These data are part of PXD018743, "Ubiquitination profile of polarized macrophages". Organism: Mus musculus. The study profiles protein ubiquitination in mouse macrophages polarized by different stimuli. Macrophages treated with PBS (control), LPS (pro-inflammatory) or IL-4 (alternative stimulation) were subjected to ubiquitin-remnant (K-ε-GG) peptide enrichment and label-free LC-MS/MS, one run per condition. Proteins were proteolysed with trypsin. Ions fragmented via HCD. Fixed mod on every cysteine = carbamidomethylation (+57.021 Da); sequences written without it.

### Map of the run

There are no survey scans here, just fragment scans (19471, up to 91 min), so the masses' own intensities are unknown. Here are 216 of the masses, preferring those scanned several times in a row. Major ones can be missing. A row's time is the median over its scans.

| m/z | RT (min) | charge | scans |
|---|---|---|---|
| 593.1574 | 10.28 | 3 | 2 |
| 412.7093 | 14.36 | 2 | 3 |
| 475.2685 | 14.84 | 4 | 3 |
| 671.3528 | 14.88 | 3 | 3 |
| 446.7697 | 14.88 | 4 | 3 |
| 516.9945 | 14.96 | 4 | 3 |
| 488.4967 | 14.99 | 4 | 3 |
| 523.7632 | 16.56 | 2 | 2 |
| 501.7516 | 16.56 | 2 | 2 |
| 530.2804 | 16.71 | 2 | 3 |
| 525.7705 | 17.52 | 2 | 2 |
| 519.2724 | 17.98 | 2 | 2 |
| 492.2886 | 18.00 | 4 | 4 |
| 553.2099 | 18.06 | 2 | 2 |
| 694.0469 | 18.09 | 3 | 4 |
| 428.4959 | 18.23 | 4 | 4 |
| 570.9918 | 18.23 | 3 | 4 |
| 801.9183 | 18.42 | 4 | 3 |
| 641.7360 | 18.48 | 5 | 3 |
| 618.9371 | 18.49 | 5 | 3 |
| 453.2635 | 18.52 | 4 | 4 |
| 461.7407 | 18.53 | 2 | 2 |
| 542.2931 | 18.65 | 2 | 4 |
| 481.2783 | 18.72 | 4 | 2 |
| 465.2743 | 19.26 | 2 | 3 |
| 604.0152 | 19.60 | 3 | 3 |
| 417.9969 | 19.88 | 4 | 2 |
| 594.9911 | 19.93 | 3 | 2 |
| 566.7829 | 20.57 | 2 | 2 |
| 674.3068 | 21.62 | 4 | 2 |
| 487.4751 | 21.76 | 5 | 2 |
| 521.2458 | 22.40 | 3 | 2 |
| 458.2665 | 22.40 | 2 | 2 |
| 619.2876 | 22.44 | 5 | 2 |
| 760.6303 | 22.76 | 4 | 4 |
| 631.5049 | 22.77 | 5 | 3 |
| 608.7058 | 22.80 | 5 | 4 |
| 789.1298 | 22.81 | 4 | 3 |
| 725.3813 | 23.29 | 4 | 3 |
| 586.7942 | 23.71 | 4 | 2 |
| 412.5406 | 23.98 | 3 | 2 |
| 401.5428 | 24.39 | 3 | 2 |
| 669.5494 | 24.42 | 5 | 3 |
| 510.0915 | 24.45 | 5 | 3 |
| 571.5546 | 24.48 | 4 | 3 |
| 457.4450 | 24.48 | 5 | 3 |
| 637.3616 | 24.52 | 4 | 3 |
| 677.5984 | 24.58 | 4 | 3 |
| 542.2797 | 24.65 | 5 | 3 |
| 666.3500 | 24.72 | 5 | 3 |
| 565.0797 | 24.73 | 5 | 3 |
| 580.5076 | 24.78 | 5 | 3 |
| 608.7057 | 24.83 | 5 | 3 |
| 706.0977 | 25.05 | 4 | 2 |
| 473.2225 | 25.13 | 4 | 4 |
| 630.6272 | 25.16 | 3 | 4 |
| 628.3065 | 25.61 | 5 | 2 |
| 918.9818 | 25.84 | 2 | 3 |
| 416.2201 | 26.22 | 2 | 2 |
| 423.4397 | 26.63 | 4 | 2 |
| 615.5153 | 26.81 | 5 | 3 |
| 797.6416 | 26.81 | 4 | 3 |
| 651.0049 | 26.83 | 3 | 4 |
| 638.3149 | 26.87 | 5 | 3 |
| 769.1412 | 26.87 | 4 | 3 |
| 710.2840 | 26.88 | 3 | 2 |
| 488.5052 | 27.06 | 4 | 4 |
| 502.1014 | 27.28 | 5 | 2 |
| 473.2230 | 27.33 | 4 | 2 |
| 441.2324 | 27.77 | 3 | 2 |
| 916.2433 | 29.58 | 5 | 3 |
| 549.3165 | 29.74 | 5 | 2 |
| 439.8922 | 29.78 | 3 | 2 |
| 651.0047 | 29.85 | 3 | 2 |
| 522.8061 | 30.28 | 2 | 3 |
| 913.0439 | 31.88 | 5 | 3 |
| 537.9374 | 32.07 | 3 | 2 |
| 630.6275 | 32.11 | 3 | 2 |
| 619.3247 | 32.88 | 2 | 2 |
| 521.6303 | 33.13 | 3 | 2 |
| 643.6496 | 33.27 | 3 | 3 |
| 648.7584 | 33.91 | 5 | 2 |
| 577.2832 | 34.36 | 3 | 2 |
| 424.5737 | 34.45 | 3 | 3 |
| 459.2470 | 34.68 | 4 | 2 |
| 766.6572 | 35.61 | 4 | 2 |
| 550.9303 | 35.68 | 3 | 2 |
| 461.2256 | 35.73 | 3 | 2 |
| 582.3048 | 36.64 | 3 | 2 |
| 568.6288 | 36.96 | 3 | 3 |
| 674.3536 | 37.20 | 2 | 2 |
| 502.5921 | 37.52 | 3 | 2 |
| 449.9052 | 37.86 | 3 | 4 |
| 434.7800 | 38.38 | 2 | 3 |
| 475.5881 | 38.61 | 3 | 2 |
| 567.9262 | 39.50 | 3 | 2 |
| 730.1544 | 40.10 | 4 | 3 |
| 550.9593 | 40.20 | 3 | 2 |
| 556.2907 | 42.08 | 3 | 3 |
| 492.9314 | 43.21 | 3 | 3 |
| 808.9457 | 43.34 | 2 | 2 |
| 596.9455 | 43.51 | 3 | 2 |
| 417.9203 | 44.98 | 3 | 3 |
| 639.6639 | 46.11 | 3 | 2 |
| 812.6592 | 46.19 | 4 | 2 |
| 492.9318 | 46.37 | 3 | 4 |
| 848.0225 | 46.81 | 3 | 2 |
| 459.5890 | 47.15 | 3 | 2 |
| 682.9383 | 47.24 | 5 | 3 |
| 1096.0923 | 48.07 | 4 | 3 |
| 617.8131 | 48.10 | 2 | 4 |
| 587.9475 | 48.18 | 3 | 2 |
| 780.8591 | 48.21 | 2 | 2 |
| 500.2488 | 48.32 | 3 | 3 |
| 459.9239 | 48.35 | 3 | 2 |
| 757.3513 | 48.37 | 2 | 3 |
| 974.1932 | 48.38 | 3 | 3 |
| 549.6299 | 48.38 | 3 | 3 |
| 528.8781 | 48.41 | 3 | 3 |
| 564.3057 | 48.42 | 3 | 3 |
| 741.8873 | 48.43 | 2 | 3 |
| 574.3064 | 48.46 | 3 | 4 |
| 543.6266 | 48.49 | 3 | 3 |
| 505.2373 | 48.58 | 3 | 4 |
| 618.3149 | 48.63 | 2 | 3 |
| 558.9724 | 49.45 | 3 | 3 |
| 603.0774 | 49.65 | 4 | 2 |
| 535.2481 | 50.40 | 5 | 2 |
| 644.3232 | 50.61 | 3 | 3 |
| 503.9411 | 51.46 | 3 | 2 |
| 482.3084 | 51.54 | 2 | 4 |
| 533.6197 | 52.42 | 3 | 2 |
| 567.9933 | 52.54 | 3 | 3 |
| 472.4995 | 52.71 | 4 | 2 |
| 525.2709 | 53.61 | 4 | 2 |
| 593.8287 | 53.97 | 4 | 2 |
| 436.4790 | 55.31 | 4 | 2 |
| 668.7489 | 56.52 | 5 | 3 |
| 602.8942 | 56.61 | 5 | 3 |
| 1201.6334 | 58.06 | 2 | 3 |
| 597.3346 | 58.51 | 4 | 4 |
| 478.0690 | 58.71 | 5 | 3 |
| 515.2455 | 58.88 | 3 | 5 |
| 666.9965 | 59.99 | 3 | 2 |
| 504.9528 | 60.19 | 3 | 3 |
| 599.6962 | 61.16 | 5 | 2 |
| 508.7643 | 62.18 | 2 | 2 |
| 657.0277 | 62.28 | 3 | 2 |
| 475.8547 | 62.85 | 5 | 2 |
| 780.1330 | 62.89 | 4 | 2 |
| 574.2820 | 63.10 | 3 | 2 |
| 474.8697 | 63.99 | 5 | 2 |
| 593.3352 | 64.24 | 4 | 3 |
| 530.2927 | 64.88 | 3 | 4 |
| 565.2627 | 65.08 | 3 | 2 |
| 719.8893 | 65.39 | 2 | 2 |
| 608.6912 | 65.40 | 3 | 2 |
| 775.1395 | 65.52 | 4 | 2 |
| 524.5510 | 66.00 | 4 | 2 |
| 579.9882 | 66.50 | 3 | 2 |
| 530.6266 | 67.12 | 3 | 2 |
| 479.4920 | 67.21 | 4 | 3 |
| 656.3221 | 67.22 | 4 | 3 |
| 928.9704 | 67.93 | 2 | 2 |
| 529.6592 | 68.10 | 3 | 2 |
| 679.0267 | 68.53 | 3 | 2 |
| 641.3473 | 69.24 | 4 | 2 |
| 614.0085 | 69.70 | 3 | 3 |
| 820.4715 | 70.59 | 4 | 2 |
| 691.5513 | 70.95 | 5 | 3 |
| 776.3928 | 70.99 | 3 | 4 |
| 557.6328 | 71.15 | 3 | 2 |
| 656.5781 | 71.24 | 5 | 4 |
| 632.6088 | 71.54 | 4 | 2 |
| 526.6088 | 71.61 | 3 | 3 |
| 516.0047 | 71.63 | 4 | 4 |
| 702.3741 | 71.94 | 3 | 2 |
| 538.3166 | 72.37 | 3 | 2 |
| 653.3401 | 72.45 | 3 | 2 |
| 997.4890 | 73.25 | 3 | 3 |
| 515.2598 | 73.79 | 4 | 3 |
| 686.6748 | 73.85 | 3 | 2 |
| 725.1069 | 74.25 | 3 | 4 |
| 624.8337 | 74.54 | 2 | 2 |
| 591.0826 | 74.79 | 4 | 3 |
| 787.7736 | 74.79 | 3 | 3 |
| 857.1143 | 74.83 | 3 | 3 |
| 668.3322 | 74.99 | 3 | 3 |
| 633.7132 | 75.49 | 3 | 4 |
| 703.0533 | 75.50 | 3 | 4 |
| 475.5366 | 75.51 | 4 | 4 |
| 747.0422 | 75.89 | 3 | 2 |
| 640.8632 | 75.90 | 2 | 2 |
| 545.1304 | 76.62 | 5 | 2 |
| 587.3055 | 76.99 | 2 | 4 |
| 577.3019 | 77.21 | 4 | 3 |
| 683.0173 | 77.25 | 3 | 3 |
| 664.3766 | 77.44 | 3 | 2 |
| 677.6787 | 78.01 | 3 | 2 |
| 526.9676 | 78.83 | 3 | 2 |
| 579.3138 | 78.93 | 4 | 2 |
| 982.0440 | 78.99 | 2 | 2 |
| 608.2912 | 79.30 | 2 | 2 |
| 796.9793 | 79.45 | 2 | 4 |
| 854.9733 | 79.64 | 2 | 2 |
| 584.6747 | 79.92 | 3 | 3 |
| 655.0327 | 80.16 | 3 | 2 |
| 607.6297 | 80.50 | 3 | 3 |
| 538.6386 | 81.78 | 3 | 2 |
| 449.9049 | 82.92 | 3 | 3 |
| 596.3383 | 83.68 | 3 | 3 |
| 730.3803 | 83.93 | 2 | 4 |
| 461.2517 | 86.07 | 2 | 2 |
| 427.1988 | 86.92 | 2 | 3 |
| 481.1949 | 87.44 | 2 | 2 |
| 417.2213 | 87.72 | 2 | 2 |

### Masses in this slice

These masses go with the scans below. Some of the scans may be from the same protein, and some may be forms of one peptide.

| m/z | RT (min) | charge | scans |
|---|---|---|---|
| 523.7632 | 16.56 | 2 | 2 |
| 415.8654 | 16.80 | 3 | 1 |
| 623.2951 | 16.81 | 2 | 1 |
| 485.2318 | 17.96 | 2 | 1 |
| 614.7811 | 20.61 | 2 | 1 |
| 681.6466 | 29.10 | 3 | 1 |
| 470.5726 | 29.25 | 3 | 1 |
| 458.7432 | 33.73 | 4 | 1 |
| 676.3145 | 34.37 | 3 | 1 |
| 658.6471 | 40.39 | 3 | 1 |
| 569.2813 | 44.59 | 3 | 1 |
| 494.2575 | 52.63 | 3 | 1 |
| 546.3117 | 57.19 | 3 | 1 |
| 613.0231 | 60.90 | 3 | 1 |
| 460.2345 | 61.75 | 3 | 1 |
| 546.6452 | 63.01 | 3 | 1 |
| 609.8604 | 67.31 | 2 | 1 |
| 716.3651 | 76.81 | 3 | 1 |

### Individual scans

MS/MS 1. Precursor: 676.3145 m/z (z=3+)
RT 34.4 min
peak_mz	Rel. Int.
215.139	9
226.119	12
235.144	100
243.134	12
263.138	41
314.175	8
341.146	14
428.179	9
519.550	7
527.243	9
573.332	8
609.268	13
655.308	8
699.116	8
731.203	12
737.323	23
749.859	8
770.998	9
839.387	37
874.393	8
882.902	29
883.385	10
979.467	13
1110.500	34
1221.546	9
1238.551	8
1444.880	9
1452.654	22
Suggested sequence: YVSPQDVQMK[GG]QSCNTK
Certainty: 0.99
From: Protein mono-ADP-ribosyltransferase PARP12 (Parp12, Q8BZ20)
Peak identities: 235.144 is a2 | 263.138 is b2 | 839.387 is y13^2 | 1110.500 is y8 | 882.902 is y14^2 | 737.323 is y6 | 1452.654 is y11 | 341.146 is internal PQD | 979.467 is y7 | 609.268 is y5 | 226.119 is internal PQ | 428.179 is internal SPQD | 1238.551 is y9 | 874.393 is y14-17^2

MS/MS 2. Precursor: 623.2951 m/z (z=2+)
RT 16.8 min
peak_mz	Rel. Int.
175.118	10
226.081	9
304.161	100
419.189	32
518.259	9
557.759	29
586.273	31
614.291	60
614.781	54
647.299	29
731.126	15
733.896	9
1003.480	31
Suggested sequence: QNGGK[GG]EVDER
Certainty: 0.99
From: Protein mono-ADP-ribosyltransferase PARP12 (Parp12, Q8BZ20)
Peak identities: 304.161 is y2 | 614.291 is prec-18^2 | 614.781 is prec-17^2 | 419.189 is y3 | 1003.480 is y8 | 647.299 is y5 | 175.118 is y1 | 226.081 is b2-17 | 518.259 is y4

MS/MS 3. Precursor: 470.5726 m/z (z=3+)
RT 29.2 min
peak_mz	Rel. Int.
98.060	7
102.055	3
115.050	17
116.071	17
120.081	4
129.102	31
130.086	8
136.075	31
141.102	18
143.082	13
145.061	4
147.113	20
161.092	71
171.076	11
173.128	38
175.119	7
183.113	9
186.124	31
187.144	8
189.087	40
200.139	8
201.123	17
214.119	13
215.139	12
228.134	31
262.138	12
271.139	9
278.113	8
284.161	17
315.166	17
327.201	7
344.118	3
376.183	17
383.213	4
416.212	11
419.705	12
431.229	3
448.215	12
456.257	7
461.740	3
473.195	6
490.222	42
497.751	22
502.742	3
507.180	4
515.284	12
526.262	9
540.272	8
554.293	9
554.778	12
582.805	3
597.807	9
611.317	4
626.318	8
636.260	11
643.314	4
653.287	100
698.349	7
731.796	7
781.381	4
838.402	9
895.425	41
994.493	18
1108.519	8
Suggested sequence: NLSTQSKK[GG]M[Oxidation]DK
Certainty: 0.60
Close rivals: NLSTQSK[GG]KM[Oxidation]DK - 0.35
Too few site-determining ions to place the modification firmly.
From: Coiled-coil domain containing 7B (Ccdc7b, E9Q9Y3)
Peak identities (best match): 129.102 is y1-18 | 228.134 is b2 | 497.751 is y7^2 | 147.113 is y1 | 994.493 is y7 | 315.166 is b3 | 262.138 is y2 | 416.212 is b4 | 526.262 is b5-18 | 130.086 is y1-17 | 200.139 is a2

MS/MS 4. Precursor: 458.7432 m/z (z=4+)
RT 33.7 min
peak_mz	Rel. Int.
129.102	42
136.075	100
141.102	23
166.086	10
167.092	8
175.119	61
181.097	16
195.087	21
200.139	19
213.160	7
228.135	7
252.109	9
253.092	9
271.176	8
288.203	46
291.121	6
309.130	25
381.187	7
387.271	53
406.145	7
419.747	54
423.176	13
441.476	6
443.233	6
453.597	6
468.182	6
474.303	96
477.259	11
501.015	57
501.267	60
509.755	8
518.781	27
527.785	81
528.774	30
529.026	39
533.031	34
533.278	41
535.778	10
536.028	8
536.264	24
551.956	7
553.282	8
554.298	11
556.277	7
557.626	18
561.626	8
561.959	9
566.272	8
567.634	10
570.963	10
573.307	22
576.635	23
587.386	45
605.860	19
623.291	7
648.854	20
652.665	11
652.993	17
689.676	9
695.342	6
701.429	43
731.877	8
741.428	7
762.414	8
Suggested sequence: NGHNLK[GG]TDHNLSVLR
Certainty: 0.99
From: Protein mono-ADP-ribosyltransferase PARP12 (Parp12, Q8BZ20)
Peak identities: 474.303 is y4 | 527.785 is y9^2 | 175.119 is y1 | 419.747 is y7^2 | 387.271 is y3 | 288.203 is y2 | 587.386 is y5 | 701.429 is y6 | 518.781 is y9-18^2 | 309.130 is b3 | 573.307 is y14^3 | 195.087 is internal GH | 648.854 is y10^2 | 200.139 is internal NL-28 | 423.176 is b4 | 554.298 is y13^3 | 477.259 is y8^2 | 252.109 is internal HN | 253.092 is internal DH | 553.282 is b14^3 | 271.176 is y2-17 | 566.272 is b9^2 | 762.414 is y12^2 | 167.092 is internal GH-28 | 213.160 is internal VL | 623.291 is b10^2 | 406.145 is b4-17 | 381.187 is b6-17^2 | 228.135 is internal NL | 468.182 is internal TDHN | 291.121 is b3-18

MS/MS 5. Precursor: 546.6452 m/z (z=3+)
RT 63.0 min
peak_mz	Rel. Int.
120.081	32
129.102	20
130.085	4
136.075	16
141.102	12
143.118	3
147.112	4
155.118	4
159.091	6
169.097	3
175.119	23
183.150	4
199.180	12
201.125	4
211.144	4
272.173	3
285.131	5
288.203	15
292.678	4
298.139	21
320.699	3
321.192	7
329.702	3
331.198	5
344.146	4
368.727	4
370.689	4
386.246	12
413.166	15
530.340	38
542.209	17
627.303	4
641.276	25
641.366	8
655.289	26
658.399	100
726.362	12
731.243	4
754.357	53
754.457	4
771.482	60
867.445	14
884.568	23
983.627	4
Suggested sequence: LPAEDEVLLQK[GG]LR
Certainty: 0.99
From: Serine/threonine-protein phosphatase 2A regulatory subunit B'' subunit gamma (Ppp2r3c, Q9JK24)
Peak identities: 658.399 is y4 | 771.482 is y5 | 754.357 is b7 | 530.340 is y3 | 655.289 is b6 | 641.276 is internal PAEDEV | 884.568 is y6 | 175.119 is y1 | 298.139 is internal PAE | 542.209 is internal PAEDE | 413.166 is internal PAED | 288.203 is y2 | 867.445 is b8 | 141.102 is internal PA-28 | 726.362 is a7 | 386.246 is y5^2 | 641.366 is y4-17 | 321.192 is y4-17^2 | 344.146 is internal DEV | 211.144 is b2 | 983.627 is y7 | 754.457 is y5-17 | 183.150 is a2 | 329.702 is y4^2 | 169.097 is internal PA

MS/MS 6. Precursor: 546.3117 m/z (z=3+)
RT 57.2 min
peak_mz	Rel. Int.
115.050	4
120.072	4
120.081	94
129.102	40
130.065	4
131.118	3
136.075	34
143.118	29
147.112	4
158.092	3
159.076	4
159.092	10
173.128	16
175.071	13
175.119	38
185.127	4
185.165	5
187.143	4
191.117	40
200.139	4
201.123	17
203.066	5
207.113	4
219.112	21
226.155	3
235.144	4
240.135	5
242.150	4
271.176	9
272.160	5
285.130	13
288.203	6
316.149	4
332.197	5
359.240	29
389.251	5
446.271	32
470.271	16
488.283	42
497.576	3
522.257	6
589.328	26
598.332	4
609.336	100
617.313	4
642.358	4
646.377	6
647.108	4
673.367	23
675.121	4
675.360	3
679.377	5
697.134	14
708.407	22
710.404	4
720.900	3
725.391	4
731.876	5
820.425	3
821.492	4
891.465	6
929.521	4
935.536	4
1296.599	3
Suggested sequence: AFLQK[GG]NLVYGTIR
Certainty: 0.99
From: Protein mono-ADP-ribosyltransferase PARP12 (Parp12, Q8BZ20)
Peak identities: 609.336 is y5 | 120.081 is imm(F) | 191.117 is a2 | 175.119 is y1 | 136.075 is imm(Y) | 446.271 is y4 | 708.407 is y6 | 219.112 is b2 | 470.271 is internal K[GG]NL | 271.176 is y2-17 | 288.203 is y2 | 332.197 is b3 | 272.160 is internal GTI | 389.251 is y3 | 935.536 is y8 | 821.492 is y7 | 242.150 is internal LQ | 159.076 is internal GT | 929.521 is b7 | 598.332 is internal LQK[GG]N | 675.360 is b11^2 | 158.092 is y1-17

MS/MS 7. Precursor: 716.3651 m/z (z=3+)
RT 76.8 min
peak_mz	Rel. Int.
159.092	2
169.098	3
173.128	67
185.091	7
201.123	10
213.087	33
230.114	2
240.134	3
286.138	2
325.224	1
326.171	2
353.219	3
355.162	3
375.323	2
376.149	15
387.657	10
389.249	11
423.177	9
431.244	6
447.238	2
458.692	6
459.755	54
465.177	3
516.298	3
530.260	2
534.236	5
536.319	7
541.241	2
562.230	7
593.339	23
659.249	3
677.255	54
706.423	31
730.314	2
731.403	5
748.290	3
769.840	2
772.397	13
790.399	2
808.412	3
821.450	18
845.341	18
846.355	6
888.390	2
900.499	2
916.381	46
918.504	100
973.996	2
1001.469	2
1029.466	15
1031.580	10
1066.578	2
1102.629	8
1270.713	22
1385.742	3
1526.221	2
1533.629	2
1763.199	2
Suggested sequence: SIPDYWDPAALPDLGFK[GG]K
Certainty: 0.90
Close rivals: SIPDYWDPAALPDLGFKK[GG] - 0.10
Too few site-determining ions to place the modification firmly.
From: Protein mono-ADP-ribosyltransferase PARP12 (Parp12, Q8BZ20)
Peak identities (best match): 918.504 is y7 | 173.128 is a2 | 459.755 is y7^2 | 677.255 is internal PDYWD | 213.087 is internal PD | 706.423 is y5 | 593.339 is y4 | 1270.713 is y11 | 821.450 is y6 | 376.149 is internal PDY | 772.397 is internal PDLGFK[GG] | 389.249 is y2 | 1031.580 is y8 | 201.123 is b2 | 1102.629 is y9 | 185.091 is internal PD-28 | 536.319 is y3 | 562.230 is internal PDYW | 240.134 is internal PAA | 355.162 is internal DPAA | 465.177 is internal DYW | 1385.742 is y12 | 353.219 is internal PAAL | 516.298 is y8^2 | 169.098 is internal PA | 159.092 is imm(W) | 326.171 is internal IPD | 900.499 is y7-18 | 530.260 is internal PDLGF | 286.138 is internal DLG

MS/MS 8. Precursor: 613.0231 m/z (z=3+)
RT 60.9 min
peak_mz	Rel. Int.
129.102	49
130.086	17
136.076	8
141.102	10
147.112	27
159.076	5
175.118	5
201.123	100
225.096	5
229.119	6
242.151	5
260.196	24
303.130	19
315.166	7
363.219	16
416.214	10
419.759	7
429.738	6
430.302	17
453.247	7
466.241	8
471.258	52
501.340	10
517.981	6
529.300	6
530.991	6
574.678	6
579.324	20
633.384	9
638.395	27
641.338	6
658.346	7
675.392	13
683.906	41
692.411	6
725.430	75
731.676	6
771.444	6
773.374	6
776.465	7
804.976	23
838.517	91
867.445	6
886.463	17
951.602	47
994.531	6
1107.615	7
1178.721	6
Suggested sequence: DLK[GG]TSNLLLSHAGILK
Certainty: 0.99
From: Cyclin-dependent kinase 11B (Cdk11b, P24788)
Peak identities: 201.123 is a2 | 838.517 is y8 | 725.430 is y7 | 471.258 is b3 | 129.102 is y1-18 | 951.602 is y9 | 683.906 is y13^2 | 147.112 is y1 | 638.395 is y6 | 260.196 is y2 | 804.976 is y14^2 | 303.130 is internal TSN | 886.463 is b7 | 130.086 is y1-17 | 430.302 is y4 | 363.219 is y7^2 | 675.392 is y13-17^2 | 501.340 is y5 | 416.214 is internal TSNL | 633.384 is y12^2 | 315.166 is internal SNL | 453.247 is b3-18 | 419.759 is y8^2 | 229.119 is b2 | 773.374 is b6 | 1178.721 is y11 | 574.678 is y15^3 | 242.151 is internal AGI | 225.096 is internal SH

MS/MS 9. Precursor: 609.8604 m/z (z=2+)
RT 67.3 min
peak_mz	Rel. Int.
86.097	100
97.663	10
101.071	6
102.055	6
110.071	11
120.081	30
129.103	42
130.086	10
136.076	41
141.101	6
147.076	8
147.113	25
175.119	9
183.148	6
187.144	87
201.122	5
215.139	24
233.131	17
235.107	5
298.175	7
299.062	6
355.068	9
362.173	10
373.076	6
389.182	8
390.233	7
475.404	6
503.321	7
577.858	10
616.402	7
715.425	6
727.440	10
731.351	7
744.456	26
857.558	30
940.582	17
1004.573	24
Suggested sequence: TLM[Oxidation]IQLLSGVK
Certainty: 0.99
From: Cyclin-dependent kinase 11B (Cdk11b, P24788)
Peak identities: 86.097 is imm(L/I) | 187.144 is a2 | 129.103 is y1-18 | 744.456 is y7 | 147.113 is y1 | 1004.573 is y9 | 215.139 is b2 | 940.582 is y9-64 | 362.173 is b3 | 727.440 is y7-17 | 130.086 is y1-17 | 577.858 is prec-64^2 | 389.182 is internal M[Oxidation]IQ | 390.233 is y4 | 616.402 is y6 | 298.175 is b3-64 | 503.321 is y5 | 101.071 is imm(Q) | 201.122 is internal LS

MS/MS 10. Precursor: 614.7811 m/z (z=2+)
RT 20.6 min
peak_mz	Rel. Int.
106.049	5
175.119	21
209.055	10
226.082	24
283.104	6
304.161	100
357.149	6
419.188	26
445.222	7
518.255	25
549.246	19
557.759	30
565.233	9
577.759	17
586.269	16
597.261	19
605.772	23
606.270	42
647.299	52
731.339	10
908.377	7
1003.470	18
Relative to scan 2, this peptide measures about 17.03 Da lighter. The peaks in common include that scan's y1, y2, y3, y4, y5 and y8.
Suggested sequence: [Gln->pyro-Glu]-QNGGK[GG]EVDER
Certainty: 0.99
From: Protein mono-ADP-ribosyltransferase PARP12 (Parp12, Q8BZ20)
Peak identities: 304.161 is y2 | 647.299 is y5 | 606.270 is prec-17^2 | 419.188 is y3 | 518.255 is y4 | 226.082 is b2 | 605.772 is prec-18^2 | 175.119 is y1 | 1003.470 is y8 | 209.055 is b2-17 | 565.233 is b5-17 | 908.377 is b8-17 | 445.222 is y6^2 | 283.104 is b3

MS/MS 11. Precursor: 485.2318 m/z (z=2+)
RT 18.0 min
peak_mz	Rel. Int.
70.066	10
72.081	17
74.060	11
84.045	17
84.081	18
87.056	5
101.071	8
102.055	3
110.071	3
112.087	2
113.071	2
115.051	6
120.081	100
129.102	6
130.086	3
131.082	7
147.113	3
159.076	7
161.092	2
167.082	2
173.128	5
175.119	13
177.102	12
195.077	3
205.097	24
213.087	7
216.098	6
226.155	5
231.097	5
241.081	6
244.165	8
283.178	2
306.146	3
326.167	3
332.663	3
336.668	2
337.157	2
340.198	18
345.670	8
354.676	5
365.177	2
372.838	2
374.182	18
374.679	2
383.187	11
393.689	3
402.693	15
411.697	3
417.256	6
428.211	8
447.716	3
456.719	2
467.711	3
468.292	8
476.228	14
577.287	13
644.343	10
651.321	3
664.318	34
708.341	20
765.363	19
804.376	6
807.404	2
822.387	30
Suggested sequence: FGTSCK[GG]R
Certainty: 0.99
From: Protein mono-ADP-ribosyltransferase PARP12 (Parp12, Q8BZ20)
Peak identities: 120.081 is imm(F) | 664.318 is y4 | 822.387 is y6 | 205.097 is b2 | 765.363 is y5 | 374.182 is y5-18^2 | 402.693 is y6-18^2 | 476.228 is prec-18^2 | 577.287 is y3 | 175.119 is y1 | 177.102 is a2 | 74.060 is imm(T) | 383.187 is y5^2 | 159.076 is internal GT | 131.082 is internal GT-28 | 804.376 is y6-18 | 417.256 is y2 | 411.697 is y6^2 | 306.146 is b3 | 332.663 is y4^2 | 112.087 is imm(R-17)

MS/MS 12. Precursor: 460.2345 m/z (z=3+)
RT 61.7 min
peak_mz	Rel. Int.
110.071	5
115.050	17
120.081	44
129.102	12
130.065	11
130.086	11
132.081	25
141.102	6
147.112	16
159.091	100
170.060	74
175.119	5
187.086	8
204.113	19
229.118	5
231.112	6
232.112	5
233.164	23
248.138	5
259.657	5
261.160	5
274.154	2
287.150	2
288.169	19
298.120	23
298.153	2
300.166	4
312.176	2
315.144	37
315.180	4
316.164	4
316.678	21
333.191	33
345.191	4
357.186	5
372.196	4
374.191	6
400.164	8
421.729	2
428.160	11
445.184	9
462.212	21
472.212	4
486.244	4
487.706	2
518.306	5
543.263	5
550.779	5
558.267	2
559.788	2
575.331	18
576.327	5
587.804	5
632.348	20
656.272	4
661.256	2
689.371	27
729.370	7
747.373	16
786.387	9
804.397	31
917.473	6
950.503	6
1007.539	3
Suggested sequence: WQFLDGGK[GG]WK
Certainty: 0.99
From: Protein mono-ADP-ribosyltransferase PARP12 (Parp12, Q8BZ20)
Peak identities: 159.091 is imm(W) | 120.081 is imm(F) | 315.144 is b2 | 333.191 is y2 | 804.397 is y6 | 689.371 is y5 | 298.120 is b2-17 | 233.164 is internal FL-28 | 462.212 is b3 | 316.678 is y4^2 | 632.348 is y4 | 288.169 is y3^2 | 575.331 is y3 | 115.050 is internal GG | 147.112 is y1 | 129.102 is y1-18 | 130.086 is y1-17 | 786.387 is y6-18 | 445.184 is b3-17 | 917.473 is y7 | 229.118 is internal LD | 357.186 is internal GGK[GG] | 261.160 is internal FL | 587.804 is y9-18^2 | 543.263 is internal GGK[GG]W | 316.164 is y2-17 | 486.244 is internal GK[GG]W | 472.212 is internal DGGK[GG] | 345.191 is y5^2 | 300.166 is internal GK[GG] | 315.180 is y2-18 | 287.150 is a2 | 558.267 is b4-17

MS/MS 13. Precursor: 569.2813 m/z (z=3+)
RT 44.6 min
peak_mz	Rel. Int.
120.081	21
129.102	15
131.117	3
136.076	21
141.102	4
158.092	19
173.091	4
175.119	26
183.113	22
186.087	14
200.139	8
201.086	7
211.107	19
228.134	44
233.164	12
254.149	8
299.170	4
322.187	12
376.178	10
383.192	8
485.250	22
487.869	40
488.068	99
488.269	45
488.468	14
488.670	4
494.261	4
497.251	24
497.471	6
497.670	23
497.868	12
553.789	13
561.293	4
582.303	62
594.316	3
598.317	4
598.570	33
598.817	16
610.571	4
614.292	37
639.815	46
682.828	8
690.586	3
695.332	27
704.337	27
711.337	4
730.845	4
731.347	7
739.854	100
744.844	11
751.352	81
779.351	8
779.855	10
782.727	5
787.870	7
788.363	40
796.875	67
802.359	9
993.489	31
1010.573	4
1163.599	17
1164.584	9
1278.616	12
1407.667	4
Suggested sequence: INAEDGLK[GG]HEYFR
Certainty: 0.99
From: Cyclin-dependent kinase 11B (Cdk11b, P24788)
Peak identities: 739.854 is y11^2 | 751.352 is y5 | 796.875 is y12^2 | 582.303 is y8^2 | 639.815 is y9^2 | 228.134 is b2 | 788.363 is y12-17^2 | 614.292 is y4 | 993.489 is y6 | 704.337 is y10^2 | 695.332 is b7-18 | 175.119 is y1 | 497.251 is y6^2 | 485.250 is y3 | 120.081 is imm(F) | 136.076 is imm(Y) | 211.107 is b2-17 | 158.092 is y1-17 | 1163.599 is y8 | 186.087 is internal NA | 553.789 is y7^2 | 322.187 is y2 | 1278.616 is y9 | 376.178 is y5^2 | 200.139 is a2 | 201.086 is internal AE | 731.347 is y11-17^2 | 787.870 is y12-18^2 | 1407.667 is y10 | 730.845 is y11-18^2 | 299.170 is b3 | 173.091 is internal AE-28

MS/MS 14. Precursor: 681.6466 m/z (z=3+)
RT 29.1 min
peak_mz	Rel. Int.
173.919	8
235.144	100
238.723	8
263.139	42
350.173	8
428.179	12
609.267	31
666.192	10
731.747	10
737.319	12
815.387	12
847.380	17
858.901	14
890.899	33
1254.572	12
Against scan 1, the neutral mass is about 16.00 Da heavier. Recurring here: scan 1's b2, y5 and y6. Shifted by that mass, divided by the ion's charge: scan 1's y9 to 1254.572, y13^2 to 847.380, y14^2 to 890.899.
Suggested sequence: YVSPQDVQM[Oxidation]K[GG]QSCNTK
Certainty: 0.90
From: Protein mono-ADP-ribosyltransferase PARP12 (Parp12, Q8BZ20)
Peak identities: 235.144 is a2 | 263.139 is b2 | 890.899 is y14^2 | 609.267 is y5 | 847.380 is y13^2 | 858.901 is y14-64^2 | 428.179 is internal SPQD | 1254.572 is y9 | 815.387 is y13-64^2 | 737.319 is y6 | 350.173 is b3

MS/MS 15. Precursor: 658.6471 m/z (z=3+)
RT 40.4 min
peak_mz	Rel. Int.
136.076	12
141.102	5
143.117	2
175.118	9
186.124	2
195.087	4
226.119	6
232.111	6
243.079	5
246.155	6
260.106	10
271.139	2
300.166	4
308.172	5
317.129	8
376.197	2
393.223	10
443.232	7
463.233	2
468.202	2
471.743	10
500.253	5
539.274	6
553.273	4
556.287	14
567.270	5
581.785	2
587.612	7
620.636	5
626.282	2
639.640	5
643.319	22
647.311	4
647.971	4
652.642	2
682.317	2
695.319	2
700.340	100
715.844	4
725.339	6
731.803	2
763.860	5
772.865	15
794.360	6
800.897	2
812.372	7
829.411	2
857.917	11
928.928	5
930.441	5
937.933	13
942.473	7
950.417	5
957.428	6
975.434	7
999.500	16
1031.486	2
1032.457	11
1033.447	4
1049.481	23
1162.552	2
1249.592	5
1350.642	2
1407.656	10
Suggested sequence: VCGLHGTSYGK[GG]GSYFAR
Certainty: 0.99
From: Protein mono-ADP-ribosyltransferase PARP12 (Parp12, Q8BZ20)
Peak identities: 700.340 is y6 | 643.319 is y5 | 999.500 is y8 | 772.865 is y13^2 | 556.287 is y4 | 937.933 is y16^2 | 136.076 is imm(Y) | 857.917 is y15^2 | 1032.457 is b10 | 1407.656 is y12 | 471.743 is y7^2 | 393.223 is y3 | 260.106 is b2 | 175.118 is y1 | 317.129 is b3 | 812.372 is b8 | 942.473 is y7 | 975.434 is b9 | 957.428 is b9-18 | 794.360 is b8-18 | 539.274 is a5 | 725.339 is b7 | 232.111 is a2 | 246.155 is y2 | 1249.592 is y10 | 308.172 is internal GLH | 763.860 is y13-18^2 | 567.270 is b5 | 500.253 is y8^2 | 928.928 is y16-18^2 | 553.273 is y14^3 | 300.166 is internal GK[GG] | 195.087 is internal HG | 468.202 is internal CGLH | 829.411 is y14^2 | 652.642 is prec-18^3 | 463.233 is y7-17^2 | 1162.552 is y9 | 581.785 is y9^2 | 1350.642 is y11 | 376.197 is y3-17

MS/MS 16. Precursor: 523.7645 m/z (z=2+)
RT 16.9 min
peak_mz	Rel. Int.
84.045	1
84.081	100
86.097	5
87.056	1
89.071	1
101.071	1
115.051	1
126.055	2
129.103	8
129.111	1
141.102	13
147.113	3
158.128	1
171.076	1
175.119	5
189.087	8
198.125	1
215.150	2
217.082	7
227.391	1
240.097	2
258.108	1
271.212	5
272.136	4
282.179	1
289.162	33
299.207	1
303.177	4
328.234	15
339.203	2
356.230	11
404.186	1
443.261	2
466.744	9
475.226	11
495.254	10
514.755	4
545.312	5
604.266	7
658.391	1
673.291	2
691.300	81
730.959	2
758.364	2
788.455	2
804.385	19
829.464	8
Suggested sequence: K[GG]LSEADNR
Certainty: 0.99
From: Translocon-associated protein subunit gamma (Ssr3, Q9DCF9)
Peak identities: 691.300 is y6 | 289.162 is y2 | 804.385 is y7 | 328.234 is a2 | 356.230 is b2 | 475.226 is y4 | 189.087 is internal SE-28 | 217.082 is internal SE | 604.266 is y5 | 175.119 is y1 | 86.097 is imm(L/I) | 514.755 is prec-18^2 | 272.136 is y2-17 | 443.261 is b3 | 339.203 is b2-17 | 673.291 is y6-18 | 758.364 is b6 | 215.150 is a1 | 404.186 is y3 | 84.045 is imm(E-18) | 87.056 is imm(N)

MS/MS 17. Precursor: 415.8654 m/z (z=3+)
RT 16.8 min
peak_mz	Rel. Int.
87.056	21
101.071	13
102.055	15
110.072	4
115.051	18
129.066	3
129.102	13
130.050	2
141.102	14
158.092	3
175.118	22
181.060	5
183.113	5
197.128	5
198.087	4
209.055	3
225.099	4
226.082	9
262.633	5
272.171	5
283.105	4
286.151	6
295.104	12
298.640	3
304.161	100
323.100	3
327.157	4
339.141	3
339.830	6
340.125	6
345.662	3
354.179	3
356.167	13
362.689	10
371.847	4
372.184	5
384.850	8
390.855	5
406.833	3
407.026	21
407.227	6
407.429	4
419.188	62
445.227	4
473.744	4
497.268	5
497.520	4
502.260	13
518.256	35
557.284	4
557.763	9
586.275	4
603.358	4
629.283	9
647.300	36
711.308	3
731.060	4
Same neutral mass as scan 2, in a different charge state and at about the same time. The peaks in common include that scan's y1, y2, y3, y4 and y5.
Suggested sequence: QNGGK[GG]EVDER
Certainty: 0.99
From: Protein mono-ADP-ribosyltransferase PARP12 (Parp12, Q8BZ20)
Peak identities: 304.161 is y2 | 419.188 is y3 | 647.300 is y5 | 518.256 is y4 | 175.118 is y1 | 87.056 is imm(N) | 115.051 is internal GG | 102.055 is imm(E) | 101.071 is a1 | 629.283 is y5-18 | 226.082 is b2-17 | 340.125 is b4-17 | 286.151 is y2-18 | 445.227 is y6^2 | 283.105 is b3-17 | 225.099 is b2-18 | 711.308 is b6-17 | 339.141 is b4-18 | 158.092 is y1-17

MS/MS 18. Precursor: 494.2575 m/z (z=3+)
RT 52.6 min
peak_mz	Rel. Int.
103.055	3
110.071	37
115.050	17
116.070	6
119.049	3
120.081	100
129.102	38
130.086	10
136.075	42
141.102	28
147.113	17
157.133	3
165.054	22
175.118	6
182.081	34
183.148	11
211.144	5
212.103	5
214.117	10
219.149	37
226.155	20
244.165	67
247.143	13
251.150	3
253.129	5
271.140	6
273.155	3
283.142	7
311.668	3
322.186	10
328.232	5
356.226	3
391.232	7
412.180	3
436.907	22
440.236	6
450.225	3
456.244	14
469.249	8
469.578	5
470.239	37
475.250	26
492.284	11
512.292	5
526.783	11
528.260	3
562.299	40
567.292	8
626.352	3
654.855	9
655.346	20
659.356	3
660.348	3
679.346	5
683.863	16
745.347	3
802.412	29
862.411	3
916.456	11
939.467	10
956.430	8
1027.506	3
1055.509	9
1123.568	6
Suggested sequence: DK[GG]ALHFYTFPK
Certainty: 0.99
From: THAP domain-containing protein 11 (Thap11, Q9JJD0)
Peak identities: 120.081 is imm(F) | 244.165 is y2 | 136.075 is imm(Y) | 562.299 is y9^2 | 129.102 is y1-18 | 470.239 is y7^2 | 110.071 is imm(H) | 802.412 is y6 | 475.250 is y4-17 | 655.346 is y5 | 226.155 is y2-18 | 147.113 is y1 | 492.284 is y4 | 526.783 is y8^2 | 322.186 is internal ALH | 939.467 is y7 | 130.086 is y1-17 | 391.232 is y3 | 679.346 is b5 | 251.150 is internal LH | 412.180 is b3-17

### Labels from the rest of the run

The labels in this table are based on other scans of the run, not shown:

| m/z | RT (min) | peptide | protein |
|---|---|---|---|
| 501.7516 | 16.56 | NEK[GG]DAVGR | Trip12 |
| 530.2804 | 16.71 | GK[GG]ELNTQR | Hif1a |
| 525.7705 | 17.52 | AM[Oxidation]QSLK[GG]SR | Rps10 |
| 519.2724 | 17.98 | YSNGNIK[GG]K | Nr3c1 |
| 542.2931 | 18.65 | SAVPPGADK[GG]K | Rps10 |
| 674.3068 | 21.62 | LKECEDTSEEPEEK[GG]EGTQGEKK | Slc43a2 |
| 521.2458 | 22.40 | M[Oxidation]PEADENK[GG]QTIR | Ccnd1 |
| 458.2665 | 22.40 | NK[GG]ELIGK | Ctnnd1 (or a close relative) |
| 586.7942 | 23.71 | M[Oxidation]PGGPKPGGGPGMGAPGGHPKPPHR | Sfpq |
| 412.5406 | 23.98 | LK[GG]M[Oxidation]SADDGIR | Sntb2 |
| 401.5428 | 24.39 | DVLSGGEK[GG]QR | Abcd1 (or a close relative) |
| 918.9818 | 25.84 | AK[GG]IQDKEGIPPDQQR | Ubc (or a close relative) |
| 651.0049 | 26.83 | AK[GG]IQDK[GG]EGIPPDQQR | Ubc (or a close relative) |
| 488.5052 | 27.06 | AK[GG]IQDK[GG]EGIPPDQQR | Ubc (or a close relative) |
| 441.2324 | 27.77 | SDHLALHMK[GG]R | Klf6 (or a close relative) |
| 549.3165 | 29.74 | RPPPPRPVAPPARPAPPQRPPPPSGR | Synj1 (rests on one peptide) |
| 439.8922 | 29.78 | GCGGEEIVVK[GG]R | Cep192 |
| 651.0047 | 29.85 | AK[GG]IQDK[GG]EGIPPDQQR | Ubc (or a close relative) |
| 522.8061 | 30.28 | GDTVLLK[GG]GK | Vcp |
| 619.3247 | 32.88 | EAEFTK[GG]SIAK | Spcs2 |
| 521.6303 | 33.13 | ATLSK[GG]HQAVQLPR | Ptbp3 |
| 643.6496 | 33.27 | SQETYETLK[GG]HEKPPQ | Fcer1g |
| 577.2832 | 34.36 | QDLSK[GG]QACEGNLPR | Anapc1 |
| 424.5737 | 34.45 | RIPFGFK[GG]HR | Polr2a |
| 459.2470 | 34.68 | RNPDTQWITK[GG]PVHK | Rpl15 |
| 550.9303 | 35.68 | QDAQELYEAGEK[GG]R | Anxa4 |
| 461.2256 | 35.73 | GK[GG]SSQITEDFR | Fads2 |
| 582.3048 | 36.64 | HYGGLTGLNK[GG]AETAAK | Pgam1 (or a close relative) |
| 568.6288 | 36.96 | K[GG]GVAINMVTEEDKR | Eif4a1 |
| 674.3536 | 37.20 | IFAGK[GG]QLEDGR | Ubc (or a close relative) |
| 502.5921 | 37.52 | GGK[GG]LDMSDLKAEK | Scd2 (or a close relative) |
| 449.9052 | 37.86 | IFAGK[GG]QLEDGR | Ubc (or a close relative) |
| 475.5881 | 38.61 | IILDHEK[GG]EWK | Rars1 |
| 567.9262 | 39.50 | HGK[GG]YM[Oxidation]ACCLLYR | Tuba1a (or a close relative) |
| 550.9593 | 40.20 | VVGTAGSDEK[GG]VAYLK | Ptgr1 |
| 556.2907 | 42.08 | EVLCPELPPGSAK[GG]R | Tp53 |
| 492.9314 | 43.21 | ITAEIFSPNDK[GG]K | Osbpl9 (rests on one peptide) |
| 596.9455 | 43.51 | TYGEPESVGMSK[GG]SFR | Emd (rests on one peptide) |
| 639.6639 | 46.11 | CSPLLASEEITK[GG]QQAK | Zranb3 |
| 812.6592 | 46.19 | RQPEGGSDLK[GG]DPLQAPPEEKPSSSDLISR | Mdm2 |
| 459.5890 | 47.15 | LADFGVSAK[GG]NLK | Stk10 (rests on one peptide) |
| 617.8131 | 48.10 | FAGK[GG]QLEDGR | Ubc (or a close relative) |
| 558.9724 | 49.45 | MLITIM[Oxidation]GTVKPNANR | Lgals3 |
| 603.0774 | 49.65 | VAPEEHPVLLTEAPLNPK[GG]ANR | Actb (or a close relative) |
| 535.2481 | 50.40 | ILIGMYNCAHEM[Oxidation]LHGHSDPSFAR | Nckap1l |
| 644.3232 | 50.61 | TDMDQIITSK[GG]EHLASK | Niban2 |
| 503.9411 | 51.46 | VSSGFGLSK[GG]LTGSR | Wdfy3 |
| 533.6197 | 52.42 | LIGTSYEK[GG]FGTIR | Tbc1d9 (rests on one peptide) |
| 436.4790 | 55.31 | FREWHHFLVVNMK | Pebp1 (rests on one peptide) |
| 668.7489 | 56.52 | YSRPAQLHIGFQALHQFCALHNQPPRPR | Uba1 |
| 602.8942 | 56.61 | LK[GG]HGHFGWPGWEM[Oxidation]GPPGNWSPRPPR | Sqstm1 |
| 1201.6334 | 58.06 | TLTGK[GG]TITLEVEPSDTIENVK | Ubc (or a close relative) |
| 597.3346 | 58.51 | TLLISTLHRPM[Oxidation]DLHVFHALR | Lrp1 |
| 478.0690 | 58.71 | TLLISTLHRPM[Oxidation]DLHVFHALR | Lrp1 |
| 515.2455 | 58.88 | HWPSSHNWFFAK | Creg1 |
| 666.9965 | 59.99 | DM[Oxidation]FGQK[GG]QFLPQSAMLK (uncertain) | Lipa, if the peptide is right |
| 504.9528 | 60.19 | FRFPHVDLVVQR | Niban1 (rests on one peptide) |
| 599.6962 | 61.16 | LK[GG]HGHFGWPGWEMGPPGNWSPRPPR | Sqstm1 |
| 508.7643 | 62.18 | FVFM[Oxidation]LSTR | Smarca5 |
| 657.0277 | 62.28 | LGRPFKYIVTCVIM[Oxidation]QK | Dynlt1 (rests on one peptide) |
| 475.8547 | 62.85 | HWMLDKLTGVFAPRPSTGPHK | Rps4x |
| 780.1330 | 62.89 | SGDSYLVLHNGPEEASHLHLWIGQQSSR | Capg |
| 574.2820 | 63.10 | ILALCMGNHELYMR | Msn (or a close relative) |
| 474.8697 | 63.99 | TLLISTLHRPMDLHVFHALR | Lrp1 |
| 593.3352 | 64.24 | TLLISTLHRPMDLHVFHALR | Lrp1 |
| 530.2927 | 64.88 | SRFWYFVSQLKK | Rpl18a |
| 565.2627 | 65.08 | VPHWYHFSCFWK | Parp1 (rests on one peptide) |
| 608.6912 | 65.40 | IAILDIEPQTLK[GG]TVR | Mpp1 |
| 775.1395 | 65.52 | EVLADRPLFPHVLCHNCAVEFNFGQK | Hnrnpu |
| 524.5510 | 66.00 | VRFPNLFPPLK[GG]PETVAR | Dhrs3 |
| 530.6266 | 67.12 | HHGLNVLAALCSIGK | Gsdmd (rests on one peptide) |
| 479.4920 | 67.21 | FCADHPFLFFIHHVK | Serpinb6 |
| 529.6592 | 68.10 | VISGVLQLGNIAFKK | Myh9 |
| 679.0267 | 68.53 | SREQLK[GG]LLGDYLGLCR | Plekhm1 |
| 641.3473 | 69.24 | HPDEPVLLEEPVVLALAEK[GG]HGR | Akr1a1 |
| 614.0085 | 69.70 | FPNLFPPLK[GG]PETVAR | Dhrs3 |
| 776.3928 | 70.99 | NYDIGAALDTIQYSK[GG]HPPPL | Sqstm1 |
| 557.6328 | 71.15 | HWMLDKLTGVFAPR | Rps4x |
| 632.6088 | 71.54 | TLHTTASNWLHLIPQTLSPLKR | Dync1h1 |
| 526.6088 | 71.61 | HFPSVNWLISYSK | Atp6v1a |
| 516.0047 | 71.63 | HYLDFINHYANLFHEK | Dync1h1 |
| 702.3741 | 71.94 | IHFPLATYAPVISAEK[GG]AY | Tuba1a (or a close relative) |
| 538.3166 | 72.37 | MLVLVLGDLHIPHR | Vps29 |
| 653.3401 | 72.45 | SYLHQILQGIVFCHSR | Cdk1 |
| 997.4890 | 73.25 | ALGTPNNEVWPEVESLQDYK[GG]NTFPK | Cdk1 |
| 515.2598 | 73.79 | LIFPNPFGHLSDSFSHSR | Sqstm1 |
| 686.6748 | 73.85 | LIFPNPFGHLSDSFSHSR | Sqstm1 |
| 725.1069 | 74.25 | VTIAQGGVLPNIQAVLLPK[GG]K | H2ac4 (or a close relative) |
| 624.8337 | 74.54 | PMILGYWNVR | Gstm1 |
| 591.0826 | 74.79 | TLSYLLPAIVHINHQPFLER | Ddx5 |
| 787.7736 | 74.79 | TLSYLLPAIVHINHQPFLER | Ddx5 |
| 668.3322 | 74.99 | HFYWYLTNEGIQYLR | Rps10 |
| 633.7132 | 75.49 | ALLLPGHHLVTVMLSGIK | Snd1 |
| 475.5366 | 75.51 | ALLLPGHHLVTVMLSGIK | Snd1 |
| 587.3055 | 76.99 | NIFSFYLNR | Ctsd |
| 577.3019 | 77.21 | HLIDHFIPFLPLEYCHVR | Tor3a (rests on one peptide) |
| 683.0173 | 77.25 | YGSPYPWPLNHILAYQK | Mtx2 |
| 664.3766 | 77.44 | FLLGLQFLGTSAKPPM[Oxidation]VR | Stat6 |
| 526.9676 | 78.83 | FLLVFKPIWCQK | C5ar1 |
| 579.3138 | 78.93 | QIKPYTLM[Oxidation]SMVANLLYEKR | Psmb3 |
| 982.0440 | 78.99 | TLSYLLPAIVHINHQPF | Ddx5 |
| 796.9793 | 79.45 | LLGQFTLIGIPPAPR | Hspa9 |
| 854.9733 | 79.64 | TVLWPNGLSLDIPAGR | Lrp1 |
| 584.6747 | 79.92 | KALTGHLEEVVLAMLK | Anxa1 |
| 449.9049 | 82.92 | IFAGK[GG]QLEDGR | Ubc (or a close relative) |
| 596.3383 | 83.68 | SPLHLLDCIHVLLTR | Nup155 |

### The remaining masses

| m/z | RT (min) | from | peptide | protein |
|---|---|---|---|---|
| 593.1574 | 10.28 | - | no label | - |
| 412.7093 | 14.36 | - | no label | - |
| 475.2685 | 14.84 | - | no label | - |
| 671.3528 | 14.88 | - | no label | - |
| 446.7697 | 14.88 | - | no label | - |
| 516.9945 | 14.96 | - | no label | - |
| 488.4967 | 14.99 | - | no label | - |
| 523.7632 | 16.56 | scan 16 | K[GG]LSEADNR | Ssr3 |
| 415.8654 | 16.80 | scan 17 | QNGGK[GG]EVDER | Parp12 |
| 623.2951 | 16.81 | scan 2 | QNGGK[GG]EVDER | Parp12 |
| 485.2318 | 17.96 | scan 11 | FGTSCK[GG]R | Parp12 |
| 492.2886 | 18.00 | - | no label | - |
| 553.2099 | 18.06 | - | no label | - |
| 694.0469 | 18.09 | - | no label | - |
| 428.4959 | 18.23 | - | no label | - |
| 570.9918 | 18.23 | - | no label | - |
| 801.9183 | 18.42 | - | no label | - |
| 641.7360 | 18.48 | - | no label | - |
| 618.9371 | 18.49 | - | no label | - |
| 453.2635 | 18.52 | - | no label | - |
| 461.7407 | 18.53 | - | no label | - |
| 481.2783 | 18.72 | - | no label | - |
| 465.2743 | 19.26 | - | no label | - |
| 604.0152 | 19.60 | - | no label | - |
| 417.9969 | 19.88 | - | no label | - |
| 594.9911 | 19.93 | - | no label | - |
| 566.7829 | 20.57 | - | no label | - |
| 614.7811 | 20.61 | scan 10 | [Gln->pyro-Glu]-QNGGK[GG]EVDER | Parp12 |
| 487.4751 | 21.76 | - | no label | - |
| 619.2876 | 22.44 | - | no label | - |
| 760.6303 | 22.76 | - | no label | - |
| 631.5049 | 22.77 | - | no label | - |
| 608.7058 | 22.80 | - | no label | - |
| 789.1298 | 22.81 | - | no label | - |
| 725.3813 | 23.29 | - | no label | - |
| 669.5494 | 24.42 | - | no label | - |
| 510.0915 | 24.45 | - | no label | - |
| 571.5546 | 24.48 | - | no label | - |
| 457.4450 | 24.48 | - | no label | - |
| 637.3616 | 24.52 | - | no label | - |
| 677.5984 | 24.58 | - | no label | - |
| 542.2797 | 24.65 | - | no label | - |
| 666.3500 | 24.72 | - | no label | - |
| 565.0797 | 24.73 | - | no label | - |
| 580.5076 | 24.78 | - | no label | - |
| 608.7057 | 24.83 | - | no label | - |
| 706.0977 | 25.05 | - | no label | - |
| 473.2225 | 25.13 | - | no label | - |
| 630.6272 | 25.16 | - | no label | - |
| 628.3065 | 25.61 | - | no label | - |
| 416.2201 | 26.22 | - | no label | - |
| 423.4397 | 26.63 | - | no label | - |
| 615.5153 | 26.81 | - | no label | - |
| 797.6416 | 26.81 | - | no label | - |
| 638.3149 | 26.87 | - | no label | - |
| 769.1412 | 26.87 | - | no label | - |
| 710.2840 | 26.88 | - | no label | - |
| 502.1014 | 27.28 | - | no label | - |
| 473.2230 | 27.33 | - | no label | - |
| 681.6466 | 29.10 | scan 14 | YVSPQDVQM[Oxidation]K[GG]QSCNTK | Parp12 |
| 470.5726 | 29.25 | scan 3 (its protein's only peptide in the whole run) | NLSTQSKK[GG]M[Oxidation]DK (site uncertain) | Ccdc7b (rests on one peptide) |
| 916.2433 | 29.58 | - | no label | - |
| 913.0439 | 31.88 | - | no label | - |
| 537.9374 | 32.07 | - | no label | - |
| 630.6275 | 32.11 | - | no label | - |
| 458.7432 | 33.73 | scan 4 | NGHNLK[GG]TDHNLSVLR | Parp12 |
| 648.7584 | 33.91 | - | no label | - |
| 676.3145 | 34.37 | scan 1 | YVSPQDVQMK[GG]QSCNTK | Parp12 |
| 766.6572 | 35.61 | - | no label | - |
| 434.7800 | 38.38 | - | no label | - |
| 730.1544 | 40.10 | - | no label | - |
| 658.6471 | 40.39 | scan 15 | VCGLHGTSYGK[GG]GSYFAR | Parp12 |
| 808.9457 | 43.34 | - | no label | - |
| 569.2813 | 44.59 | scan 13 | INAEDGLK[GG]HEYFR | Cdk11b |
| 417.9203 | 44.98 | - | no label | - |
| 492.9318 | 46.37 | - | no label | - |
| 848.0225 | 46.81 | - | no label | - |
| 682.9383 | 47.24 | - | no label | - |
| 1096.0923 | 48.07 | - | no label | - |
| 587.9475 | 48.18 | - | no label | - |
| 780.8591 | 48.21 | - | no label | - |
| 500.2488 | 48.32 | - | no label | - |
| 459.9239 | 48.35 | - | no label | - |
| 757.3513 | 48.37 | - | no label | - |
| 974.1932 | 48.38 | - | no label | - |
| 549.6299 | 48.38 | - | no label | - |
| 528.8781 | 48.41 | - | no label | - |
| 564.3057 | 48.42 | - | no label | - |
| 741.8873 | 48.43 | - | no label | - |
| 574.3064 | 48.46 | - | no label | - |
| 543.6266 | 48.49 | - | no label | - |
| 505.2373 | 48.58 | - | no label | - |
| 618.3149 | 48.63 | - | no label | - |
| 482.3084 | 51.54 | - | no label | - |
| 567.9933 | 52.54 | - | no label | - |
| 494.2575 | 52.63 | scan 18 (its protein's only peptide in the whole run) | DK[GG]ALHFYTFPK | Thap11 (rests on one peptide) |
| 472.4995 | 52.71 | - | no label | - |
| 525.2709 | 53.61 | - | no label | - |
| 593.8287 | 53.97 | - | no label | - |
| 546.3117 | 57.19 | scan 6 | AFLQK[GG]NLVYGTIR | Parp12 |
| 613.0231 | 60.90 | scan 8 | DLK[GG]TSNLLLSHAGILK | Cdk11b |
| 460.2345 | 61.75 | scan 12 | WQFLDGGK[GG]WK | Parp12 |
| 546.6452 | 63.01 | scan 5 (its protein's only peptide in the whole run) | LPAEDEVLLQK[GG]LR | Ppp2r3c (rests on one peptide) |
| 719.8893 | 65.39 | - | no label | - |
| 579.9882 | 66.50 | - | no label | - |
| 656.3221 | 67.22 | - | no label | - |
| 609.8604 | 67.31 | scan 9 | TLM[Oxidation]IQLLSGVK | Cdk11b |
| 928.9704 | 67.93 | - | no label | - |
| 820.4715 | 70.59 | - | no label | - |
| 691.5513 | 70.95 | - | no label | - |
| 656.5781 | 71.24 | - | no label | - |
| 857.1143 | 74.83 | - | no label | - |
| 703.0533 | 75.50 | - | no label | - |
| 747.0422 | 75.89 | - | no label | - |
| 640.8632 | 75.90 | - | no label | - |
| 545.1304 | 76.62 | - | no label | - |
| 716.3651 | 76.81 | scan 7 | SIPDYWDPAALPDLGFK[GG]K (site uncertain) | Parp12 |
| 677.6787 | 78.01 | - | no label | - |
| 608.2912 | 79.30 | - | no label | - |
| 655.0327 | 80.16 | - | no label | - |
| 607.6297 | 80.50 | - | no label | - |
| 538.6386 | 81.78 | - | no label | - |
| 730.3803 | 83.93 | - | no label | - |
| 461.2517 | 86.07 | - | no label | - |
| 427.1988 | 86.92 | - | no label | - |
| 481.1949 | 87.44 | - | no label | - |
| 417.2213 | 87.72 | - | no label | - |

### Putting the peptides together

- Scans 1, 2, 4, 6, 7, 10, 11, 12, 14, 15 and 17: 8 peptides of Protein mono-ADP-ribosyltransferase PARP12 (Parp12, Q8BZ20). These scans cover residues 123-137, 200-206, 311-320, 452-464, 472-487, 493-510, 561-570 and 593-609 of its 711 residues.
- Scans 8, 9 and 13: 3 peptides of Cyclin-dependent kinase 11B (Cdk11b, P24788). These scans cover residues 530-540, 551-566 and 701-713 of its 784 residues.